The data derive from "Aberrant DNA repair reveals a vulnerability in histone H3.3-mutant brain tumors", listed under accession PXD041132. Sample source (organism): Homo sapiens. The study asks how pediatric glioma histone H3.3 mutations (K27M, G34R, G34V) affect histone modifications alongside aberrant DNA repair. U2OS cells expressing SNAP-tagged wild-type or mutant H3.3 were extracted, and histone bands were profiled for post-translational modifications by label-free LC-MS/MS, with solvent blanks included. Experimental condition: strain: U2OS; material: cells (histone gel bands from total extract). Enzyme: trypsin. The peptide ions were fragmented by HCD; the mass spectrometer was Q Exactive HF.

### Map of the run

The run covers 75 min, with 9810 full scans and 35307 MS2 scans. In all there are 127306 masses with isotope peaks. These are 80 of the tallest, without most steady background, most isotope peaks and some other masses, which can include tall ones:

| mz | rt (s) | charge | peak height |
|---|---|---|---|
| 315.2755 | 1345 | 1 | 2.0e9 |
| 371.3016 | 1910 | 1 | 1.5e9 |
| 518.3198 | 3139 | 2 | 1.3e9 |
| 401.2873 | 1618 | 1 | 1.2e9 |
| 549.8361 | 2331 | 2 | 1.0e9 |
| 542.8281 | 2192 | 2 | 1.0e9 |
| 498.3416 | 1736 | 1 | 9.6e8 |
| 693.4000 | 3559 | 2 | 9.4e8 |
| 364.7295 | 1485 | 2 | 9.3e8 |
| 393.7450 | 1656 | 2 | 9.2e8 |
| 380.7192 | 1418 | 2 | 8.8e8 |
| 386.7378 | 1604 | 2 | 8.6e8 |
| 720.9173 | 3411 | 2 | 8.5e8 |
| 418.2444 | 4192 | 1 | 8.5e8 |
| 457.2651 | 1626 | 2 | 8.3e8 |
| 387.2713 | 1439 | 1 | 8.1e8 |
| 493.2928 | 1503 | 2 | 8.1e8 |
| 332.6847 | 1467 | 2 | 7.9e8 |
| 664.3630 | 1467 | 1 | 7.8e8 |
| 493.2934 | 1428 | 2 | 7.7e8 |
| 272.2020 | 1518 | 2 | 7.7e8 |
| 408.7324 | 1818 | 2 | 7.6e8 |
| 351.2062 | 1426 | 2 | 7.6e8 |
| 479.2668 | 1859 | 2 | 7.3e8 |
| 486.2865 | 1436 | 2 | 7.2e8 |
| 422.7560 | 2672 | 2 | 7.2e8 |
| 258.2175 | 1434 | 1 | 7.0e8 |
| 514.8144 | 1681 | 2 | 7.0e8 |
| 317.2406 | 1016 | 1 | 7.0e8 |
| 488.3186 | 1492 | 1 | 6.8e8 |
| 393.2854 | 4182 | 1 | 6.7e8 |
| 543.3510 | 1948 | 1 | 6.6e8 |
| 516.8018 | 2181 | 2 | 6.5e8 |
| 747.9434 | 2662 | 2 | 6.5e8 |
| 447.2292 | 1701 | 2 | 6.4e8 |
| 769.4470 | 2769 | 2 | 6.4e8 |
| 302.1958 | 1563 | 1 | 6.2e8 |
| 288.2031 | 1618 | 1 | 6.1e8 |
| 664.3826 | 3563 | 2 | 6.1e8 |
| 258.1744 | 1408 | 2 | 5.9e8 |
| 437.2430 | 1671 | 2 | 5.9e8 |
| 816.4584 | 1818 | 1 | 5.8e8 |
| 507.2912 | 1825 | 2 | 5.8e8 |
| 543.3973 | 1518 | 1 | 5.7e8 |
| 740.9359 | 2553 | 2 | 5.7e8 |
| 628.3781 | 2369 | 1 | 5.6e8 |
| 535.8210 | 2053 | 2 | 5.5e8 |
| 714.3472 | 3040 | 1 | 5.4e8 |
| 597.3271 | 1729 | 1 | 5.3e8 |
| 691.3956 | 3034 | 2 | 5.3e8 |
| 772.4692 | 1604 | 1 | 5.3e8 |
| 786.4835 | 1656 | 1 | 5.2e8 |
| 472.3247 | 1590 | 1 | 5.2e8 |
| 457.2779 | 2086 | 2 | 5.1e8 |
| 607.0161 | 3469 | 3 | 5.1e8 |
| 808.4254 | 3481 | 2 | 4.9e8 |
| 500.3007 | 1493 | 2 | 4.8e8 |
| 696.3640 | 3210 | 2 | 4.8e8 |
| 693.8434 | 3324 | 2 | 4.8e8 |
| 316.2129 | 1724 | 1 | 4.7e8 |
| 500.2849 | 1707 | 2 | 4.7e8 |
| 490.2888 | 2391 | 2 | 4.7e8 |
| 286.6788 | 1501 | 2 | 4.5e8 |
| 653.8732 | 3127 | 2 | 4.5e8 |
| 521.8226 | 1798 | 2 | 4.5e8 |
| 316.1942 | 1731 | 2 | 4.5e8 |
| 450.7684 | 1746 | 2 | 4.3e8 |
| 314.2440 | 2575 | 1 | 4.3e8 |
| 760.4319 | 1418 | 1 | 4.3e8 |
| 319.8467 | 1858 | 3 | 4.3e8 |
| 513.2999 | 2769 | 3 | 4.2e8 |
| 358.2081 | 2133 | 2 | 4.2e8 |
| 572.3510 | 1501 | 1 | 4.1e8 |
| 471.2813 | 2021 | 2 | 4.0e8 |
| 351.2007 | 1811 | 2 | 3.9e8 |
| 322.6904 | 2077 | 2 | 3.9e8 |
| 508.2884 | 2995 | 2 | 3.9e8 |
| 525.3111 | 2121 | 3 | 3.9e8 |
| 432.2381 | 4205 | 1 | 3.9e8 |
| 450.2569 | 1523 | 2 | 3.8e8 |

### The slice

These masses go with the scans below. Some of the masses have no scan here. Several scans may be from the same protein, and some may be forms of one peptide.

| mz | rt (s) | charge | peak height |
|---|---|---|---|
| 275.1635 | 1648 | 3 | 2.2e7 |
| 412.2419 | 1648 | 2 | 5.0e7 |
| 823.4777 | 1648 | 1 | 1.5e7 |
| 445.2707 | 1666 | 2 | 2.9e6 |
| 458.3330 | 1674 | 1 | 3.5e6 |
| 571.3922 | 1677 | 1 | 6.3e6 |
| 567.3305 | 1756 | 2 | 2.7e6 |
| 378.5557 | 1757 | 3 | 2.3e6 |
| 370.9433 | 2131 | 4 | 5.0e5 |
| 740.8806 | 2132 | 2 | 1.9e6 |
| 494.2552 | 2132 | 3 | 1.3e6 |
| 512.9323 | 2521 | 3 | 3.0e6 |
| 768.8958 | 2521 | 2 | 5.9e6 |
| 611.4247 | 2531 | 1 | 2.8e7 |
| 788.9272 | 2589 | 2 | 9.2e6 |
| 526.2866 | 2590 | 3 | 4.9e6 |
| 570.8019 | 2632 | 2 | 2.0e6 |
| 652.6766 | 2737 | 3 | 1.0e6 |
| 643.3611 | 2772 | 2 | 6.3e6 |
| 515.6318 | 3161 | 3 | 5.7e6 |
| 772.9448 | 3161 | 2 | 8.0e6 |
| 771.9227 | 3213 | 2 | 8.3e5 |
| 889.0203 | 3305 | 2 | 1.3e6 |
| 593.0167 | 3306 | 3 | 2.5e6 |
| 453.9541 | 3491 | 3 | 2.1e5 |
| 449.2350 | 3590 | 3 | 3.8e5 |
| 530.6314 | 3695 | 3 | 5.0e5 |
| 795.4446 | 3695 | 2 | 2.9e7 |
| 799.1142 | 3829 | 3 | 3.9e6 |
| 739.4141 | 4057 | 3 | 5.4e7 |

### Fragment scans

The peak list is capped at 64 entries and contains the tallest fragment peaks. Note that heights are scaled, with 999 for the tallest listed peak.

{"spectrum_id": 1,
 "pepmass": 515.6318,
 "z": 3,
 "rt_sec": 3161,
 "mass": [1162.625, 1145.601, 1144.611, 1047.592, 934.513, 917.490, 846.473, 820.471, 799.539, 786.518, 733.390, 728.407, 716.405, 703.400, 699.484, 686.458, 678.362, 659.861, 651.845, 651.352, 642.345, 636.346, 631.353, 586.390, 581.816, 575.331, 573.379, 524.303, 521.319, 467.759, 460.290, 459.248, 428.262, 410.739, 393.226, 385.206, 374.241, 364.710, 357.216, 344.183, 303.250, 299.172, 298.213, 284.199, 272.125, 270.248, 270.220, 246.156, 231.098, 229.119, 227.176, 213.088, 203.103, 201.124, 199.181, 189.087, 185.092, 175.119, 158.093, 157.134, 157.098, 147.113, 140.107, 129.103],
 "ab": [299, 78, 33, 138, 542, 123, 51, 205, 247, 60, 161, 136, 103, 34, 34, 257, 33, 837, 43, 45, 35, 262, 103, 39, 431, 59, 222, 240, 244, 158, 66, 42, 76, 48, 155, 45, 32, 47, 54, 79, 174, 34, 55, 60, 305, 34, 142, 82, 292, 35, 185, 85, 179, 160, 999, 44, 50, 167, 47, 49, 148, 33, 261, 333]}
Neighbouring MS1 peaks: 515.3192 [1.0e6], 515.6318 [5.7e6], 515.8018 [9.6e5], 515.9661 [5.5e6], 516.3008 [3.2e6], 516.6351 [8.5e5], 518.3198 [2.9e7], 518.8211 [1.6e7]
Proposed sequence: IIGVDINK[Propionyl]DKFAR - good
Protein: Alcohol dehydrogenase class-3 (ADH5, P11766)
Ion assignments: a2 199.18; y11^2 659.86; y7 934.51; y9^2 581.82; internal-GV-CO 129.10; internal-GVD 272.13; y9 1162.63; y5 636.35; y4 521.32; y8^2 524.30; y6 820.47; b2 227.18; y1 175.12; internal-DI-CO 201.12; y7^2 467.76; y3 393.23; internal-GV 157.10; y8 1047.59; y7-NH3 917.49; y12^2 716.41; y10^2 631.35; y2 246.16; y9-NH3 1145.60; b3 284.20; y6^2 410.74; y1-NH3 158.09; y11-NH3^2 651.35; y7-NH3^2 459.25; internal-DI 229.12; internal-NK[Propionyl] 299.17; y9-H2O 1144.61

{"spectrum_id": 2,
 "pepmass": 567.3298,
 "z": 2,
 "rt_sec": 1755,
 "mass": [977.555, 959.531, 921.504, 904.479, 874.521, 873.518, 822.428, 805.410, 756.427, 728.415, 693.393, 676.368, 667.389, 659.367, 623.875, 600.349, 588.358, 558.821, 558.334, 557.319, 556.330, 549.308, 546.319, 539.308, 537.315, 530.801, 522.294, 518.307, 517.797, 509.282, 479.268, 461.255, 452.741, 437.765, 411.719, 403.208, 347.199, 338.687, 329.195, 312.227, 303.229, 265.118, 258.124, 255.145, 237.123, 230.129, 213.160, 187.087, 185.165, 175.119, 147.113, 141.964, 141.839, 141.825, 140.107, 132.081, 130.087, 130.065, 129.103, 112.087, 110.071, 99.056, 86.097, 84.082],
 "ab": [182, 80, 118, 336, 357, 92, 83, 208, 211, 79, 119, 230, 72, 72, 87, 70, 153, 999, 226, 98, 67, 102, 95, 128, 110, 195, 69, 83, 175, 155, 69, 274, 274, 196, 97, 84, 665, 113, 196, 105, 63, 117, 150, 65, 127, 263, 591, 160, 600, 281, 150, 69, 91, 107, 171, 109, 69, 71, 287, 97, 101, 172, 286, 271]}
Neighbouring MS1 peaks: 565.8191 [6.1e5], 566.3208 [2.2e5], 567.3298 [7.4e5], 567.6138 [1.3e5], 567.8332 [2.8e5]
Proposed sequence: VIVEHARGPR - firm
Protein: Serine/arginine-rich splicing factor 6 (SRSF6, Q13247) (or a close relative)
Ion assignments: p-NH3^2 558.82; y6^2 347.20; a2 185.17; b2 213.16; y8-NH3 904.48; immonium L/I 86.10; y1 175.12; y8-NH3^2 452.74; y8^2 461.26; y6-NH3 676.37; p-H2O^2 558.33; y7-NH3 805.41; y3 329.20; y9^2 517.80; y9-NH3^2 509.28; y5-NH3 539.31; y6 693.39; y8 921.50; y6-NH3^2 338.69; b3 312.23; immonium H 110.07; y7^2 411.72; immonium R-NH3 112.09; y7-NH3^2 403.21; y7 822.43; b9 959.53; y5 556.33; y2-NH3 255.15

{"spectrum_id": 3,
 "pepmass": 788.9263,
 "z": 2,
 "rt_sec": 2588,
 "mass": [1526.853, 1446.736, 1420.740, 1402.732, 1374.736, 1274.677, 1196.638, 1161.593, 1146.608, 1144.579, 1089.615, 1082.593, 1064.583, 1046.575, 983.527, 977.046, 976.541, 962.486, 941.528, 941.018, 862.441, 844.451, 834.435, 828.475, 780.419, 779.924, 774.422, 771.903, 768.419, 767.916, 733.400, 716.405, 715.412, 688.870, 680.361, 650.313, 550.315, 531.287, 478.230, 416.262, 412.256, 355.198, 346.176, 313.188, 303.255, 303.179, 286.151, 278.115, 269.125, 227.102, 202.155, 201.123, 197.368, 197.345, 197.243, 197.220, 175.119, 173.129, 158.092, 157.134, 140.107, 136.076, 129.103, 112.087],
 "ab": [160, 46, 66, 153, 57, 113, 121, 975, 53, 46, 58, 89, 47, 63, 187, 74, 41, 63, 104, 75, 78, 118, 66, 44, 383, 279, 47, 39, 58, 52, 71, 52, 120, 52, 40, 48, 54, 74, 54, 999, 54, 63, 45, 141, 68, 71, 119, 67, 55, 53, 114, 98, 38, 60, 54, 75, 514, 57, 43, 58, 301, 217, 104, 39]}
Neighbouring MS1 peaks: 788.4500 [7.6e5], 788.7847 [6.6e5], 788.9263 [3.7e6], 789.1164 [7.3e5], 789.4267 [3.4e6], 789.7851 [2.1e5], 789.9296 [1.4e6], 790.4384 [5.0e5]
Proposed sequence: LSYNVREK[Propionyl]DIQR - good
Protein: Serine/arginine-rich splicing factor 6 (SRSF6, Q13247)
Ion assignments: y3 416.26; b9 1161.59; y1 175.12; p-NH3^2 780.42; p-H2O^2 779.92; immonium Y 136.08; y7-NH3 983.53; b11 1402.73; y9-NH3 1196.64; y5 715.41; y2-NH3 286.15; y6 844.45; b10 1274.68; b2 201.12; y8-NH3 1082.59; b7 862.44; y4 531.29; b6 733.40; y2 303.18; internal-YN 278.12; b8 1046.58; a2 173.13; a11 1374.74; y8^2 550.32; b4 478.23; y10^2 688.87; y11-NH3 1446.74; b3-H2O 346.18; y1-NH3 158.09; y10-NH3^2 680.36; immonium R-NH3 112.09

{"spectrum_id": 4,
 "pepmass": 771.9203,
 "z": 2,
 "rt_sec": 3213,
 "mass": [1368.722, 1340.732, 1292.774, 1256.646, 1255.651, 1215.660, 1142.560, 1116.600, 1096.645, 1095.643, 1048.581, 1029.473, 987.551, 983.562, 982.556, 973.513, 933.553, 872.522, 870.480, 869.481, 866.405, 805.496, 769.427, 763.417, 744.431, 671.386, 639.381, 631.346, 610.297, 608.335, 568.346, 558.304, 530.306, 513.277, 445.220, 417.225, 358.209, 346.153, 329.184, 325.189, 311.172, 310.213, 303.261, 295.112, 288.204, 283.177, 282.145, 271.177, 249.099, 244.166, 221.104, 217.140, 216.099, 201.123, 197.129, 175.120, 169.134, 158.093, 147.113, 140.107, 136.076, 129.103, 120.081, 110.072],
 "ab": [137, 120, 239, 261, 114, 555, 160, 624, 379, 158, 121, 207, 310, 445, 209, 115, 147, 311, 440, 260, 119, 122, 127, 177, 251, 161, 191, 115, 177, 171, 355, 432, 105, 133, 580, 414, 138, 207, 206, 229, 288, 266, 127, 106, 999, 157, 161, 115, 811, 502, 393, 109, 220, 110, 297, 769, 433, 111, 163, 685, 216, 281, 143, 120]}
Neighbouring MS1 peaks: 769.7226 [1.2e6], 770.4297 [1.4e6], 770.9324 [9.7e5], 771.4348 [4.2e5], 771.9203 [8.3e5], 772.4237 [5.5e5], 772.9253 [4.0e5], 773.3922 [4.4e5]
Proposed sequence: [Gln->pyro-Glu]-QQVRDQGAYLILR - firm
Protein: Protein HGH1 homolog (HGH1, Q9BTY7)
Ion assignments: y2 288.20; y1 175.12; a3 311.17; immonium Y 136.08; b9 1029.47; b5 610.30; p-NH3^2 763.42; b10 1142.56; y8 933.55; b12 1368.72; y7 805.50; y9 1048.58; a12 1340.73; b8 866.41; y2-NH3 271.18; b11 1255.65; y1-NH3 158.09

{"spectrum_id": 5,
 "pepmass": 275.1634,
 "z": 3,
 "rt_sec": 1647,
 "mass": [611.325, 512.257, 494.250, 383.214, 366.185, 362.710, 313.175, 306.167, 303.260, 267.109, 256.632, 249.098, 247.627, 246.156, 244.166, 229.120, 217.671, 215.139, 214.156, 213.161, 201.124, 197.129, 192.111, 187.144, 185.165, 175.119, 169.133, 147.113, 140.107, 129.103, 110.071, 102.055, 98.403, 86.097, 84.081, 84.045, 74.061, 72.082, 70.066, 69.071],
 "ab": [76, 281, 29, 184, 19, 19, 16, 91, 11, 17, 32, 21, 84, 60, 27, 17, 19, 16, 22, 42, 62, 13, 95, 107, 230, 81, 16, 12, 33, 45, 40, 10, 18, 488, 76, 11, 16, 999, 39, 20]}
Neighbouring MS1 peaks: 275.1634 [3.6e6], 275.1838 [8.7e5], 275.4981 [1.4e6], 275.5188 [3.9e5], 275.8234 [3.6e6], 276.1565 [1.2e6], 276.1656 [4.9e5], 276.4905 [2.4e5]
Against scan 2, this peptide measures about 310.18 Da lighter. Shared peaks include scan 2's b2 and y1. Shifted by that mass, divided by the ion's charge: that scan's y5 to 246.16 (y2 here), y6 to 383.21 (y3 here), y6^2 to 192.11 (y3^2 here), y7 to 512.26 (y4 here), y7^2 to 256.63 (y4^2 here).
Proposed sequence: VIVEHAR - firm
Protein: Serine/arginine-rich splicing factor 6 (SRSF6, Q13247) (or a close relative)
Ion assignments: immonium V 72.08; immonium L/I 86.10; y4 512.26; a2 185.17; y3 383.21; y3^2 192.11; y5^2 306.17; y4-H2O^2 247.63; y1 175.12; y5 611.33; internal-VE-CO 201.12; y2 246.16; b2 213.16; immonium H 110.07; y4^2 256.63; y4-H2O 494.25; internal-EH-H2O 249.10; y6^2 362.71; y3-NH3 366.19; internal-EH 267.11; internal-VE 229.12; immonium E-H2O 84.05; immonium E 102.06

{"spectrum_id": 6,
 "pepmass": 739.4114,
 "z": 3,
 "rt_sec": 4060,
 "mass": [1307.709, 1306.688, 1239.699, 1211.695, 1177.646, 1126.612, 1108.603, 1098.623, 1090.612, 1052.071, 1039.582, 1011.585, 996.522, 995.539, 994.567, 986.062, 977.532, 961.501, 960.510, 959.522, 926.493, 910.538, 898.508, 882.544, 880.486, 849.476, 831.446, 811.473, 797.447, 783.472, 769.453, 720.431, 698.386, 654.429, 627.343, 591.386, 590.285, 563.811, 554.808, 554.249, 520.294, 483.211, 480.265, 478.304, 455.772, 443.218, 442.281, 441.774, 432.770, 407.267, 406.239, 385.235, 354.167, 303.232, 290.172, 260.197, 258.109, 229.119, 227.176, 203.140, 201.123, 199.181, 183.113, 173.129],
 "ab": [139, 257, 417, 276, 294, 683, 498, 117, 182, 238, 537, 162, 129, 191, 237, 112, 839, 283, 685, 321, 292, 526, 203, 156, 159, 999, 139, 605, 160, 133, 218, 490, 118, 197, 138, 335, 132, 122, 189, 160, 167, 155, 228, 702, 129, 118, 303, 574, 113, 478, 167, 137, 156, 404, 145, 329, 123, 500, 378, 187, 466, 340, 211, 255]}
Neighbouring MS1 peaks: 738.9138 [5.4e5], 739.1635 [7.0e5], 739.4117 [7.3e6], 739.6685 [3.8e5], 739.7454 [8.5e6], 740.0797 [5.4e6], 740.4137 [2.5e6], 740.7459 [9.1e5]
Proposed sequence: LDLERK[Propionyl]VESLQEEIAFLK - good
Protein: Vimentin (VIM, P08670)
Ion assignments: y7 849.48; y8 977.53; y4 478.30; y8-NH3 960.51; b9 1126.61; b6 811.47; b8 1039.58; b7 910.54; b2 229.12; b9-H2O 1108.60; y6 720.43; y3 407.27; a2 201.12; b10 1239.70; y5 591.39; y2 260.20; y8-H2O 959.52; y10 1177.65; a10 1211.70; y11 1306.69; y17^2 1052.07; y16^2 994.57; y8-H2O^2 480.27; b9-H2O^2 554.81; y9 1090.61; b6^2 406.24; b8^2 520.29; a8 1011.59; a7 882.54; b5 627.34; a6 783.47; b7^2 455.77; internal-QE 258.11; b9^2 563.81; internal-EEIA 443.22; a9 1098.62

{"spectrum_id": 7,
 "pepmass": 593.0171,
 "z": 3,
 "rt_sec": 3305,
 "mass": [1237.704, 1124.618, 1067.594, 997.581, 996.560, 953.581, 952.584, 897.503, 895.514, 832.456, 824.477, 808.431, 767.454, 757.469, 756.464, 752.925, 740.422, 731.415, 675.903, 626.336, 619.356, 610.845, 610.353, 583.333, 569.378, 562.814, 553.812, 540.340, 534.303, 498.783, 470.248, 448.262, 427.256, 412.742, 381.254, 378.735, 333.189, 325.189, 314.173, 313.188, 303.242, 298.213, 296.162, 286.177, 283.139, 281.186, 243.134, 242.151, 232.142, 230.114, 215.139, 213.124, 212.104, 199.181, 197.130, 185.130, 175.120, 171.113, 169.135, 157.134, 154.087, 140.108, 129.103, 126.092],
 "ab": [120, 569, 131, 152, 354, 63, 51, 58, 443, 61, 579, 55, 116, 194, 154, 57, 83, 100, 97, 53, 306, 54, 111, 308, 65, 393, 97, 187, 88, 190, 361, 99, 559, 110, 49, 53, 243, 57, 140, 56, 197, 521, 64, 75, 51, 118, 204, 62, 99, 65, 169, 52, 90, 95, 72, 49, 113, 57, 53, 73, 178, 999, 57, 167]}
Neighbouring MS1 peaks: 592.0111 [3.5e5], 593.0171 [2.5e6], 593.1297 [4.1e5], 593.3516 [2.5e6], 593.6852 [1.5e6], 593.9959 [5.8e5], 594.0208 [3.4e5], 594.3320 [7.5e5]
Proposed sequence: LK[Propionyl]ELIGATAGK[Propionyl]LHTGR - good
Protein: Argininosuccinate lyase (ASL, P04424)
Ion assignments: y7 824.48; y11 1124.62; b3 427.26; b2 298.21; y8 895.51; y11^2 562.81; y4 470.25; y9 996.56; y5 583.33; y12^2 619.36; y3 333.19; internal-EL 243.13; y9^2 498.78; b4 540.34; internal-EL-CO 215.14; internal-K[Propionyl]E 314.17; y10 1067.59; y12 1237.70; b2-NH3 281.19; y6 767.45; y1 175.12; y12-H2O^2 610.35; y7^2 412.74; y14-H2O^2 731.42; y8^2 448.26; y2 232.14; y13^2 675.90; y11-H2O^2 553.81; internal-GAT-H2O 212.10; y10^2 534.30; y14^2 740.42; internal-K[Propionyl]E-CO 286.18; internal-GAT 230.11; internal-K[Propionyl]E-H2O 296.16; internal-GK[Propionyl] 242.15; internal-IG 171.11; internal-AGK[Propionyl] 313.19; y12-NH3^2 610.85

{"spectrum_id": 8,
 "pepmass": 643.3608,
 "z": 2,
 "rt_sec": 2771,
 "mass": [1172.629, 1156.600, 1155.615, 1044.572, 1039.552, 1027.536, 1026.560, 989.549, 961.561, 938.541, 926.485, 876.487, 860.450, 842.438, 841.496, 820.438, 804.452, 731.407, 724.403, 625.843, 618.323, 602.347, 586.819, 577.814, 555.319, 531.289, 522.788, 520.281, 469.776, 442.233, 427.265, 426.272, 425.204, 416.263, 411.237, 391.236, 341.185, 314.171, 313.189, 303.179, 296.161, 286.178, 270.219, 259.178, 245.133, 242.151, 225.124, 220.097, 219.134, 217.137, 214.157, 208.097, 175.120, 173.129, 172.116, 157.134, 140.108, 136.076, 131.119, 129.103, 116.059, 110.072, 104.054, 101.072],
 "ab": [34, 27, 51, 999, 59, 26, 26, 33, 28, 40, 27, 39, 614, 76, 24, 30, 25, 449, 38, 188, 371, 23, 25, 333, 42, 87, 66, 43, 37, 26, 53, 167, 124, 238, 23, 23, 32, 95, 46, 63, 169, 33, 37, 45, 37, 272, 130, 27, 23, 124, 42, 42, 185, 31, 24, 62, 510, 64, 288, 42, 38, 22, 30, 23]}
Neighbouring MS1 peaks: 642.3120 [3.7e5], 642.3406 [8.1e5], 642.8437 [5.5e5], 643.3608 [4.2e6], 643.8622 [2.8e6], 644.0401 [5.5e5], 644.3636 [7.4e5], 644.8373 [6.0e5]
Proposed sequence: IQK[Propionyl]ELSDLQR - good
Protein: Ubiquitin-conjugating enzyme E2 D1 (UBE2D1, P51668)
Ion assignments: y8 1044.57; y7 860.45; y6 731.41; y5 618.32; y9-H2O^2 577.81; b2 242.15; y3 416.26; y1 175.12; internal-K[Propionyl]E-H2O 296.16; b3 426.27; b2-NH3 225.12; internal-K[Propionyl]E 314.17; y4 531.29; y7-H2O 842.44; y8^2 522.79; y2 303.18; y9-NH3 1155.62; internal-QK[Propionyl] 313.19; b4 555.32; a2 214.16; y9 1172.63; internal-K[Propionyl]E-CO 286.18; y8-H2O 1026.56; y8-NH3 1027.54; internal-QK[Propionyl]E 442.23; y9^2 586.82; immonium Q 101.07

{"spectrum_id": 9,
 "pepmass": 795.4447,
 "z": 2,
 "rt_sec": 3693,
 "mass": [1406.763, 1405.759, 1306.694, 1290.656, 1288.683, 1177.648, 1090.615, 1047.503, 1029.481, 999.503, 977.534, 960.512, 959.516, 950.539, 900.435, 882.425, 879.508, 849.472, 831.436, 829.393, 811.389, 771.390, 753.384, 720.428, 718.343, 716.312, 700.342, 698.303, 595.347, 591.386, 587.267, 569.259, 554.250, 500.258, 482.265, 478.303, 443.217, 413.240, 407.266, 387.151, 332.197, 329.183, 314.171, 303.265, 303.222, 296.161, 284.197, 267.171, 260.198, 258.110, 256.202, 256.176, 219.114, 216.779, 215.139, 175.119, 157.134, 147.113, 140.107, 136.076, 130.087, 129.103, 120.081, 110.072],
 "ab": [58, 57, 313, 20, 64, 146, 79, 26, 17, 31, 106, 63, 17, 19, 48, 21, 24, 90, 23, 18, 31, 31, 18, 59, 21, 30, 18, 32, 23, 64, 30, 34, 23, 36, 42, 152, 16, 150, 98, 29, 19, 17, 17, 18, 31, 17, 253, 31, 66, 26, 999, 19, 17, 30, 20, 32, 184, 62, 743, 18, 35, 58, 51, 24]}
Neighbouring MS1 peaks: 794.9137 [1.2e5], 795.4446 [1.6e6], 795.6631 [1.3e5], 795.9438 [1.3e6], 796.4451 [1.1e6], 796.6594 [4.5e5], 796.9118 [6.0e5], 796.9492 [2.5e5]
Compared with scan 6, this peptide measures about 626.34 Da lighter. Shared peaks include that scan's y4, y5, y6, y7, y8, y9, y10 and y11. Shifted by that mass: scan 6's b7 to 284.20 (b2 here), b8 to 413.24 (b3 here).
Proposed sequence: K[Propionyl]VESLQEEIAFLK - good
Protein: Vimentin (VIM, P08670)
Ion assignments: a2 256.20; y11 1306.69; b2 284.20; a1 157.13; y4 478.30; b3 413.24; y10 1177.65; y8 977.53; y3 407.27; y7 849.47; y9 1090.62; y2 260.20; y5 591.39; y11-H2O 1288.68; y8-NH3 960.51; y1 147.11; y6 720.43; y1-H2O 129.10; y12 isotope 1406.76; y12 1405.76; immonium F 120.08; b4-H2O 482.27; b8^2 500.26; y1-NH3 130.09; b2-NH3 267.17; b8 999.50; internal-QEE 387.15; internal-QE 258.11; b5-H2O 595.35; internal-IAF 332.20; y8-H2O 959.52; internal-SLQ 329.18; internal-EIA 314.17; internal-AF 219.11; internal-EIA-H2O 296.16; internal-EEIA 443.22

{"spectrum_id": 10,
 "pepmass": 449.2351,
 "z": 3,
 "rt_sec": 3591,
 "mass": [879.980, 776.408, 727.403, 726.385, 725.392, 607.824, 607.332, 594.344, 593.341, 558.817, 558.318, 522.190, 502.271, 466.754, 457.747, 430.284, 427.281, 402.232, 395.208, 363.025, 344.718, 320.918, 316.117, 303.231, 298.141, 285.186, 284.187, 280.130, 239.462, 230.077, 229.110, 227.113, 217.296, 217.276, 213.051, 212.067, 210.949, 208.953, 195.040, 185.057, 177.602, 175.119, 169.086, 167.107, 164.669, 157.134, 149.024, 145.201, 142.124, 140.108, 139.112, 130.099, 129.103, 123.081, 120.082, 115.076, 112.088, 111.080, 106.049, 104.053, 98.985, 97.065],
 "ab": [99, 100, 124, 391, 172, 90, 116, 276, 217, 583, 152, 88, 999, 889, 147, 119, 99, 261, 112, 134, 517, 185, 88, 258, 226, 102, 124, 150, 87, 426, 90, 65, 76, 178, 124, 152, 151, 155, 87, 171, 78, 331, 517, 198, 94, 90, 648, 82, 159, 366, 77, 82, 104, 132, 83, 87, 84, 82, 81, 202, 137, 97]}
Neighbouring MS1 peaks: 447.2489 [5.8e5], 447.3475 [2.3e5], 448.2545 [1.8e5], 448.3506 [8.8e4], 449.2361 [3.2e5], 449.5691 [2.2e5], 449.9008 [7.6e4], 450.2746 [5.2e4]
Proposed sequence: DNLAEDIMRLR - firm
Protein: Vimentin (VIM, P08670)
Ion assignments: y8^2 502.27; y7^2 466.75; y9^2 558.82; y5^2 344.72; b2 230.08; y1 175.12; y6^2 402.23; immonium M 104.05; b2-H2O 212.07; y4-NH3 558.32; y7-H2O^2 457.75; b2-NH3 213.05; y3-NH3 427.28; internal-AED 316.12; immonium R-NH3 112.09

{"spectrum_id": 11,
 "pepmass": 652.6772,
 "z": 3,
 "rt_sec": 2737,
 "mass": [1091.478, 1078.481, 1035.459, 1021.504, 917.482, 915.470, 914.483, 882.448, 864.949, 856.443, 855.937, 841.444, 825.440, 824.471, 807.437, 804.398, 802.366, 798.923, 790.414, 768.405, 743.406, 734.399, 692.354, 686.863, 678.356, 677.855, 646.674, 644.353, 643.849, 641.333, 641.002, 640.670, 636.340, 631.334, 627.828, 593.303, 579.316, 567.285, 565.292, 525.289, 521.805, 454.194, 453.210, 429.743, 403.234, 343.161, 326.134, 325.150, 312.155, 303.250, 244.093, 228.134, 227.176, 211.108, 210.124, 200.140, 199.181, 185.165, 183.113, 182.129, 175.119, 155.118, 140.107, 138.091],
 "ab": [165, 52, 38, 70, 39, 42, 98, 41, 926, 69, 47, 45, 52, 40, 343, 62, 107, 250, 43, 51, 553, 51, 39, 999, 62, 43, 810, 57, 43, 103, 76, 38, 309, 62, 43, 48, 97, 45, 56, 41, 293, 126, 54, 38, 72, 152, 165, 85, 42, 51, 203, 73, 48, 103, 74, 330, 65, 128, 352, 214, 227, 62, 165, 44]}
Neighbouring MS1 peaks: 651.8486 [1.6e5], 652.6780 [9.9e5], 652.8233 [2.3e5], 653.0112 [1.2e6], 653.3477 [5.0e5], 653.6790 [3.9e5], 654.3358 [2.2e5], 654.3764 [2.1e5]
Proposed sequence: QVDQLTNDK[Propionyl]ARVEVER - good
Protein: Vimentin (VIM, P08670)
Ion assignments: y11^2 686.86; y14^2 864.95; p-H2O^3 646.67; y12^2 743.41; y13^2 807.44; a2 200.14; y10^2 636.34; y8^2 521.81; y13-NH3^2 798.92; y1 175.12; internal-DQ 244.09; b3-NH3 326.13; b3 343.16; b4-NH3 454.19; b2-NH3 211.11; y15^2 914.48; y9^2 579.32; b3-H2O 325.15; b2-H2O 210.12; b2 228.13; y3 403.23; y14-NH3^2 856.44; y11-NH3^2 678.36; b4-H2O 453.21; y12-H2O^2 734.40; y14-H2O^2 855.94; y10-NH3^2 627.83; y11-H2O^2 677.86; b15-H2O^2 882.45; y7^2 429.74

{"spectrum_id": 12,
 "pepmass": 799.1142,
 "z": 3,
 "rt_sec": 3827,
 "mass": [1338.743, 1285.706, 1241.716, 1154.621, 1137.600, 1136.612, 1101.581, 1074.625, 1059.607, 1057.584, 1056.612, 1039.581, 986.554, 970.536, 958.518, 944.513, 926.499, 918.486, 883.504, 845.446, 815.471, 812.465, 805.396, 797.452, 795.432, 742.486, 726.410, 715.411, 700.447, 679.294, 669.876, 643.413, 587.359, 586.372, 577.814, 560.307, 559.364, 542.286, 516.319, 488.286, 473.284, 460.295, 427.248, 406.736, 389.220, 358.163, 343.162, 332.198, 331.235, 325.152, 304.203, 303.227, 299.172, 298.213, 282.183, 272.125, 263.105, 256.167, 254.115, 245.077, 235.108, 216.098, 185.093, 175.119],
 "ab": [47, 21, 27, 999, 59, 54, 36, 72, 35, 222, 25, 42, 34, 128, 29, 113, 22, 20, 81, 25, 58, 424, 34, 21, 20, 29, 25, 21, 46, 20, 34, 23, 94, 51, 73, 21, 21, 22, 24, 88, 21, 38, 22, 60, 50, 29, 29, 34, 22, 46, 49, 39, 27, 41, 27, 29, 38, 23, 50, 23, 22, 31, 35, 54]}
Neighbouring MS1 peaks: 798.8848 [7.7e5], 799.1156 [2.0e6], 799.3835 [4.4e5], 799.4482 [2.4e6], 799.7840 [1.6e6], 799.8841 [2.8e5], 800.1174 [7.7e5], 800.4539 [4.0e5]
Proposed sequence: K[Propionyl]FGVVLDEIK[Propionyl]PSSAPELQAVR - fair; else [Propionyl]-KFGVVLDEIK[Propionyl]PSSAPELQAVR - speculative
Protein: Coatomer subunit epsilon (COPE, O14579)
Ion assignments, taking the likeliest candidate: y11 1154.62; y7 812.47; y9 970.54; b8 944.51; b5 587.36; b4 488.29; y8 883.50; y11^2 577.81; y7^2 406.74; y11-NH3 1137.60; b7 815.47; y11-H2O 1136.61; y1 175.12; y5 586.37; internal-PSS-H2O 254.12; b3 389.22; a2 304.20; b6 700.45; b9-H2O 1039.58; internal-IK[Propionyl] 298.21; a4 460.30; internal-PS 185.09; b2 332.20; internal-PSSA 343.16; internal-PSS 272.13; internal-LDE 358.16; internal-QAV 299.17; internal-K[Propionyl]P 282.18; b10 1241.72; y13^2 726.41; internal-GVV 256.17; internal-DE 245.08; internal-DEIK[Propionyl] 542.29; b8-H2O 926.50; a5 559.36; b7-H2O 797.45; y4 473.28; y6 715.41; y7-NH3 795.43

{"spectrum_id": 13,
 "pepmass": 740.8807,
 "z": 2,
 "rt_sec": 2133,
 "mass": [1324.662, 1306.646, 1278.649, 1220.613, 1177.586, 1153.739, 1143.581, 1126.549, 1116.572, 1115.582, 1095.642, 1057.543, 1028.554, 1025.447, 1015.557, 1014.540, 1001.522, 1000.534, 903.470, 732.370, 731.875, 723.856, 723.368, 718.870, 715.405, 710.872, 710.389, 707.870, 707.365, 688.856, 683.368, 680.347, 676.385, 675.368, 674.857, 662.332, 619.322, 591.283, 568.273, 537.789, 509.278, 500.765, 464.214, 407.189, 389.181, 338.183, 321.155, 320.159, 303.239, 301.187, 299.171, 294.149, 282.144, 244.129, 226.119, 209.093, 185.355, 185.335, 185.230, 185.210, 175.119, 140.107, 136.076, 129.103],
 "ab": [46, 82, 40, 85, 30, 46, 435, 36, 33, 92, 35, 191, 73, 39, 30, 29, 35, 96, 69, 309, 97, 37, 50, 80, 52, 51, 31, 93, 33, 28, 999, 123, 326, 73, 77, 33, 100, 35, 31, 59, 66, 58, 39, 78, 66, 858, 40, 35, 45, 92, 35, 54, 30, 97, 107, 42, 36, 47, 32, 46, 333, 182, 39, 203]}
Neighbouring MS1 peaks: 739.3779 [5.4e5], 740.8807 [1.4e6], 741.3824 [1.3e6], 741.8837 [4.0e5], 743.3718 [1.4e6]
Proposed sequence: DKYGPPVRTEYR - firm
Protein: Serine/arginine-rich splicing factor 6 (SRSF6, Q13247)
Ion assignments: y11^2 683.37; y2 338.18; b10 1143.58; y1 175.12; p-NH3^2 732.37; y9-NH3 1057.54; b2-H2O 226.12; y10^2 619.32; b2 244.13; p-H2O^2 731.88; a10 1115.58; y10-NH3 1220.61; b11 1306.65; b3 407.19; y11-NH3^2 674.86; y7-NH3 903.47; y8^2 509.28; b3-H2O 389.18; y9^2 537.79; y8-NH3^2 500.77; y2-NH3 321.16; a11 1278.65; immonium Y 136.08; b4 464.21; b10-NH3 1126.55; y4 568.27; b9 1014.54

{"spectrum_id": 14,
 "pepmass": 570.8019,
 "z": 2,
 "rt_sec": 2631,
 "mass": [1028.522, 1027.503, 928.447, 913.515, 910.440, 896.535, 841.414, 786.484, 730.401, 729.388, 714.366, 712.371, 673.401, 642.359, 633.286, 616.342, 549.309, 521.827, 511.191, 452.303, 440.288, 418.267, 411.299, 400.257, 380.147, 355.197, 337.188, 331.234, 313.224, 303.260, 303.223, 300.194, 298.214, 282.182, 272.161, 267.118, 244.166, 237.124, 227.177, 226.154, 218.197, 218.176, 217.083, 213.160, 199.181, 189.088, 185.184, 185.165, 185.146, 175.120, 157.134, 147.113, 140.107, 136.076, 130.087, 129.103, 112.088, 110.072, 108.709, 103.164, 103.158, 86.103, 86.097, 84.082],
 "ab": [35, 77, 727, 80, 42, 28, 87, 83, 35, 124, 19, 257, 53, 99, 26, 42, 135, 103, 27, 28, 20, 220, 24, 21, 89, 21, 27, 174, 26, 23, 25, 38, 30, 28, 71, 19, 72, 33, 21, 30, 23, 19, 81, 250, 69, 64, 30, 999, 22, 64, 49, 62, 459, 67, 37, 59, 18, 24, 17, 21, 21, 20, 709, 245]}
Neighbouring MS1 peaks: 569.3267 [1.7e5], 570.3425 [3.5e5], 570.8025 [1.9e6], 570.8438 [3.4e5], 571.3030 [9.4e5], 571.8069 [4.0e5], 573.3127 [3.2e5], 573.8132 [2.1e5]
Proposed sequence: LVSEYMSK[Propionyl]K - good
Protein: Alcohol dehydrogenase class-3 (ADH5, P11766)
Ion assignments: a2 185.17; y7 928.45; immonium L/I 86.10; y5 712.37; b2 213.16; immonium K-NH3 84.08; y3 418.27; y2 331.23; y4 549.31; internal-SEY 380.15; y6 841.41; internal-SE 217.08; internal-SK[Propionyl]-CO 244.17; internal-SK[Propionyl] 272.16; immonium Y 136.08; internal-SE-CO 189.09; y1 147.11; y1-H2O 129.10; y7-H2O 910.44; b3 300.19; y1-NH3 130.09; b3-H2O 282.18; internal-SEYM 511.19; y2-H2O 313.22; y3-H2O 400.26

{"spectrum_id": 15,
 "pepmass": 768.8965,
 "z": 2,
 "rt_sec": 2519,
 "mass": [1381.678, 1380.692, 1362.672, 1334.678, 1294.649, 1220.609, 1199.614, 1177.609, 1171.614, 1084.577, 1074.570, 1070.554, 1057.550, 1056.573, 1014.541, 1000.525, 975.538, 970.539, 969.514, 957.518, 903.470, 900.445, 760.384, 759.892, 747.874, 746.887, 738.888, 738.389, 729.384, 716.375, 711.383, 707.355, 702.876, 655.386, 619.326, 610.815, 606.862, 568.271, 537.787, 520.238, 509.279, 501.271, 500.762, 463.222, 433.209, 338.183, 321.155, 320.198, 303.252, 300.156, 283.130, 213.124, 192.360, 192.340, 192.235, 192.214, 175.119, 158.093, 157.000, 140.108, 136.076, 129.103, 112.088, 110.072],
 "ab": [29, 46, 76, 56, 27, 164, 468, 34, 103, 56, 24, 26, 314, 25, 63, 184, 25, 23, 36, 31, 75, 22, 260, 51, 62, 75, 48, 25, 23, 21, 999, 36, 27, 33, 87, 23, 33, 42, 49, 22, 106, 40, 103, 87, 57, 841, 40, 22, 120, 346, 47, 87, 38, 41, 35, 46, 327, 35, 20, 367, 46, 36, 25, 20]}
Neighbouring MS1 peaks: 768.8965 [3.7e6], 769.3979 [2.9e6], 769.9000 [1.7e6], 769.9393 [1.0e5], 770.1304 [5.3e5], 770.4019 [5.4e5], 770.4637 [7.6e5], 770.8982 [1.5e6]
Compared with scan 13, the neutral mass is about 56.03 Da heavier. Recurring here: scan 13's y1, y2, y4, y8^2, y9^2 and y10^2. Moved by the same mass: that scan's b2 to 300.16, b3 to 463.22, b4 to 520.24, b9 to 1070.55, b10 to 1199.61.
Proposed sequence: DK[Propionyl]YGPPVRTEYR - good
Protein: Serine/arginine-rich splicing factor 6 (SRSF6, Q13247)
Ion assignments: y11^2 711.38; y2 338.18; b10 1199.61; b2 300.16; y1 175.12; y9-NH3 1057.55; p-NH3^2 760.38; y8-NH3 1000.53; y10-NH3 1220.61; y8^2 509.28; y8-NH3^2 500.76; a10 1171.61; b3 463.22; y10^2 619.33; b11 1362.67; y7-NH3 903.47; a11 1334.68; p-H2O^2 759.89; y9^2 537.79; b2-NH3 283.13; immonium Y 136.08; y4 568.27; y2-NH3 321.16; y5-NH3 707.36; b8 969.51; y1-NH3 158.09; y11-NH3^2 702.88; b9 1070.55; immonium R-NH3 112.09; y9-H2O 1056.57; y9 1074.57; y10-NH3^2 610.82; b4 520.24

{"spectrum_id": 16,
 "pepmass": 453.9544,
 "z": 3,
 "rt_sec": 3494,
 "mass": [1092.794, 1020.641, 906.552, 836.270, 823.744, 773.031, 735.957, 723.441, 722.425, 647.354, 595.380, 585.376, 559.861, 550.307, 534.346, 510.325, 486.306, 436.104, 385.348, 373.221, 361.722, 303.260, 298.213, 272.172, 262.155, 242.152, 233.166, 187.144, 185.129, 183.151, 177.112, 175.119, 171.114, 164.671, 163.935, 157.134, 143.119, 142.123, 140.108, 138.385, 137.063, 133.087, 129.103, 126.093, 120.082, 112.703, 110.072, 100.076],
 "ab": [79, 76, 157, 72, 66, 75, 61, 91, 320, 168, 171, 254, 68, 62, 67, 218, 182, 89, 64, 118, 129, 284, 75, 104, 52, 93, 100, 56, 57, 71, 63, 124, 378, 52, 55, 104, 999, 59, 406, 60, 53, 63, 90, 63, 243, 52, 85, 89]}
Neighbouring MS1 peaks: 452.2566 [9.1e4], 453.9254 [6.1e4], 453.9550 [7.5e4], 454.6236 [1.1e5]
Proposed sequence: GLAVLK[Propionyl]HVLTPR - good
Protein: 1-acyl-sn-glycerol-3-phosphate acyltransferase epsilon (AGPAT5, Q9NUQ2)
Ion assignments: a2 143.12; b2 171.11; y6 722.43; y5 585.38; y8^2 510.33; y4 486.31; y10^2 595.38; y7 906.55; y6^2 361.72; y1 175.12; y3 373.22; internal-LA-CO 157.13; y2 272.17; b3 242.15; immonium H 110.07; internal-LK[Propionyl] 298.21; y9^2 559.86; internal-VLK[Propionyl]H 534.35; internal-LA 185.13

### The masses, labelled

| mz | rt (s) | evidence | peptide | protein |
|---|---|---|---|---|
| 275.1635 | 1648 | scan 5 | VIVEHAR | SRSF6 (or a close relative) |
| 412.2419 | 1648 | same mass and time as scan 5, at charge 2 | VIVEHAR | SRSF6 (or a close relative) |
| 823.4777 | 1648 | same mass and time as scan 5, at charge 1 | VIVEHAR | SRSF6 (or a close relative) |
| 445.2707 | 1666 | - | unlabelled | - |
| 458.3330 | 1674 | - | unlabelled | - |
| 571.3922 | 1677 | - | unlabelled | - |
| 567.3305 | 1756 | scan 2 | VIVEHARGPR | SRSF6 (or a close relative) |
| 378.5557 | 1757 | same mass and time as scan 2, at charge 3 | VIVEHARGPR | SRSF6 (or a close relative) |
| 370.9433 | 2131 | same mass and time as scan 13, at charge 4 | DKYGPPVRTEYR | SRSF6 |
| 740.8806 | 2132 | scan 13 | DKYGPPVRTEYR | SRSF6 |
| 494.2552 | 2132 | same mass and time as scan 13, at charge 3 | DKYGPPVRTEYR | SRSF6 |
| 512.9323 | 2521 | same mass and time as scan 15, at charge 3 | DK[Propionyl]YGPPVRTEYR | SRSF6 |
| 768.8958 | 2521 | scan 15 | DK[Propionyl]YGPPVRTEYR | SRSF6 |
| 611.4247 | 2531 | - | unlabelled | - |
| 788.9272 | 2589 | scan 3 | LSYNVREK[Propionyl]DIQR | SRSF6 |
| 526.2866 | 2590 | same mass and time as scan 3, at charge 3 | LSYNVREK[Propionyl]DIQR | SRSF6 |
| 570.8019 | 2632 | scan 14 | LVSEYMSK[Propionyl]K | ADH5 |
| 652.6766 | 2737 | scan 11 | QVDQLTNDK[Propionyl]ARVEVER | VIM |
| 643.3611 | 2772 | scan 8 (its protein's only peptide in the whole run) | IQK[Propionyl]ELSDLQR | UBE2D1 (rests on one peptide) |
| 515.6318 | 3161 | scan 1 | IIGVDINK[Propionyl]DKFAR | ADH5 |
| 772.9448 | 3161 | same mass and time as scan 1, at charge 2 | IIGVDINK[Propionyl]DKFAR | ADH5 |
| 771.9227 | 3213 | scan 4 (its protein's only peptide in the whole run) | [Gln->pyro-Glu]-QQVRDQGAYLILR | HGH1 (rests on one peptide) |
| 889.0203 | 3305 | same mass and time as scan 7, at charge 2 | LK[Propionyl]ELIGATAGK[Propionyl]LHTGR | ASL |
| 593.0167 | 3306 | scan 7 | LK[Propionyl]ELIGATAGK[Propionyl]LHTGR | ASL |
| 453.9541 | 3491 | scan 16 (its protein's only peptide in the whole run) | GLAVLK[Propionyl]HVLTPR | AGPAT5 (rests on one peptide) |
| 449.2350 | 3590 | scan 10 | DNLAEDIMRLR | VIM |
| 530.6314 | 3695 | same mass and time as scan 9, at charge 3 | K[Propionyl]VESLQEEIAFLK | VIM |
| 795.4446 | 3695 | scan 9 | K[Propionyl]VESLQEEIAFLK | VIM |
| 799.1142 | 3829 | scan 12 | K[Propionyl]FGVVLDEIK[Propionyl]PSSAPELQAVR (site uncertain) | COPE |
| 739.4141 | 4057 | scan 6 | LDLERK[Propionyl]VESLQEEIAFLK | VIM |

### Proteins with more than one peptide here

- Scans 1 and 14: 2 peptides of Alcohol dehydrogenase class-3 (ADH5, P11766). These scans cover residues 219-231 and 331-339 of its 374 residues.
- Scans 2, 3, 5, 13 and 15: 4 peptides of Serine/arginine-rich splicing factor 6 (SRSF6, Q13247). These scans cover residues 9-20, 65-74 and 100-111 of its 344 residues. 2 of the peptides could also come from a close relative.
- Scans 6, 9, 10 and 11: 4 peptides of Vimentin (VIM, P08670). These scans cover residues 160-186 and 218-235 of its 466 residues.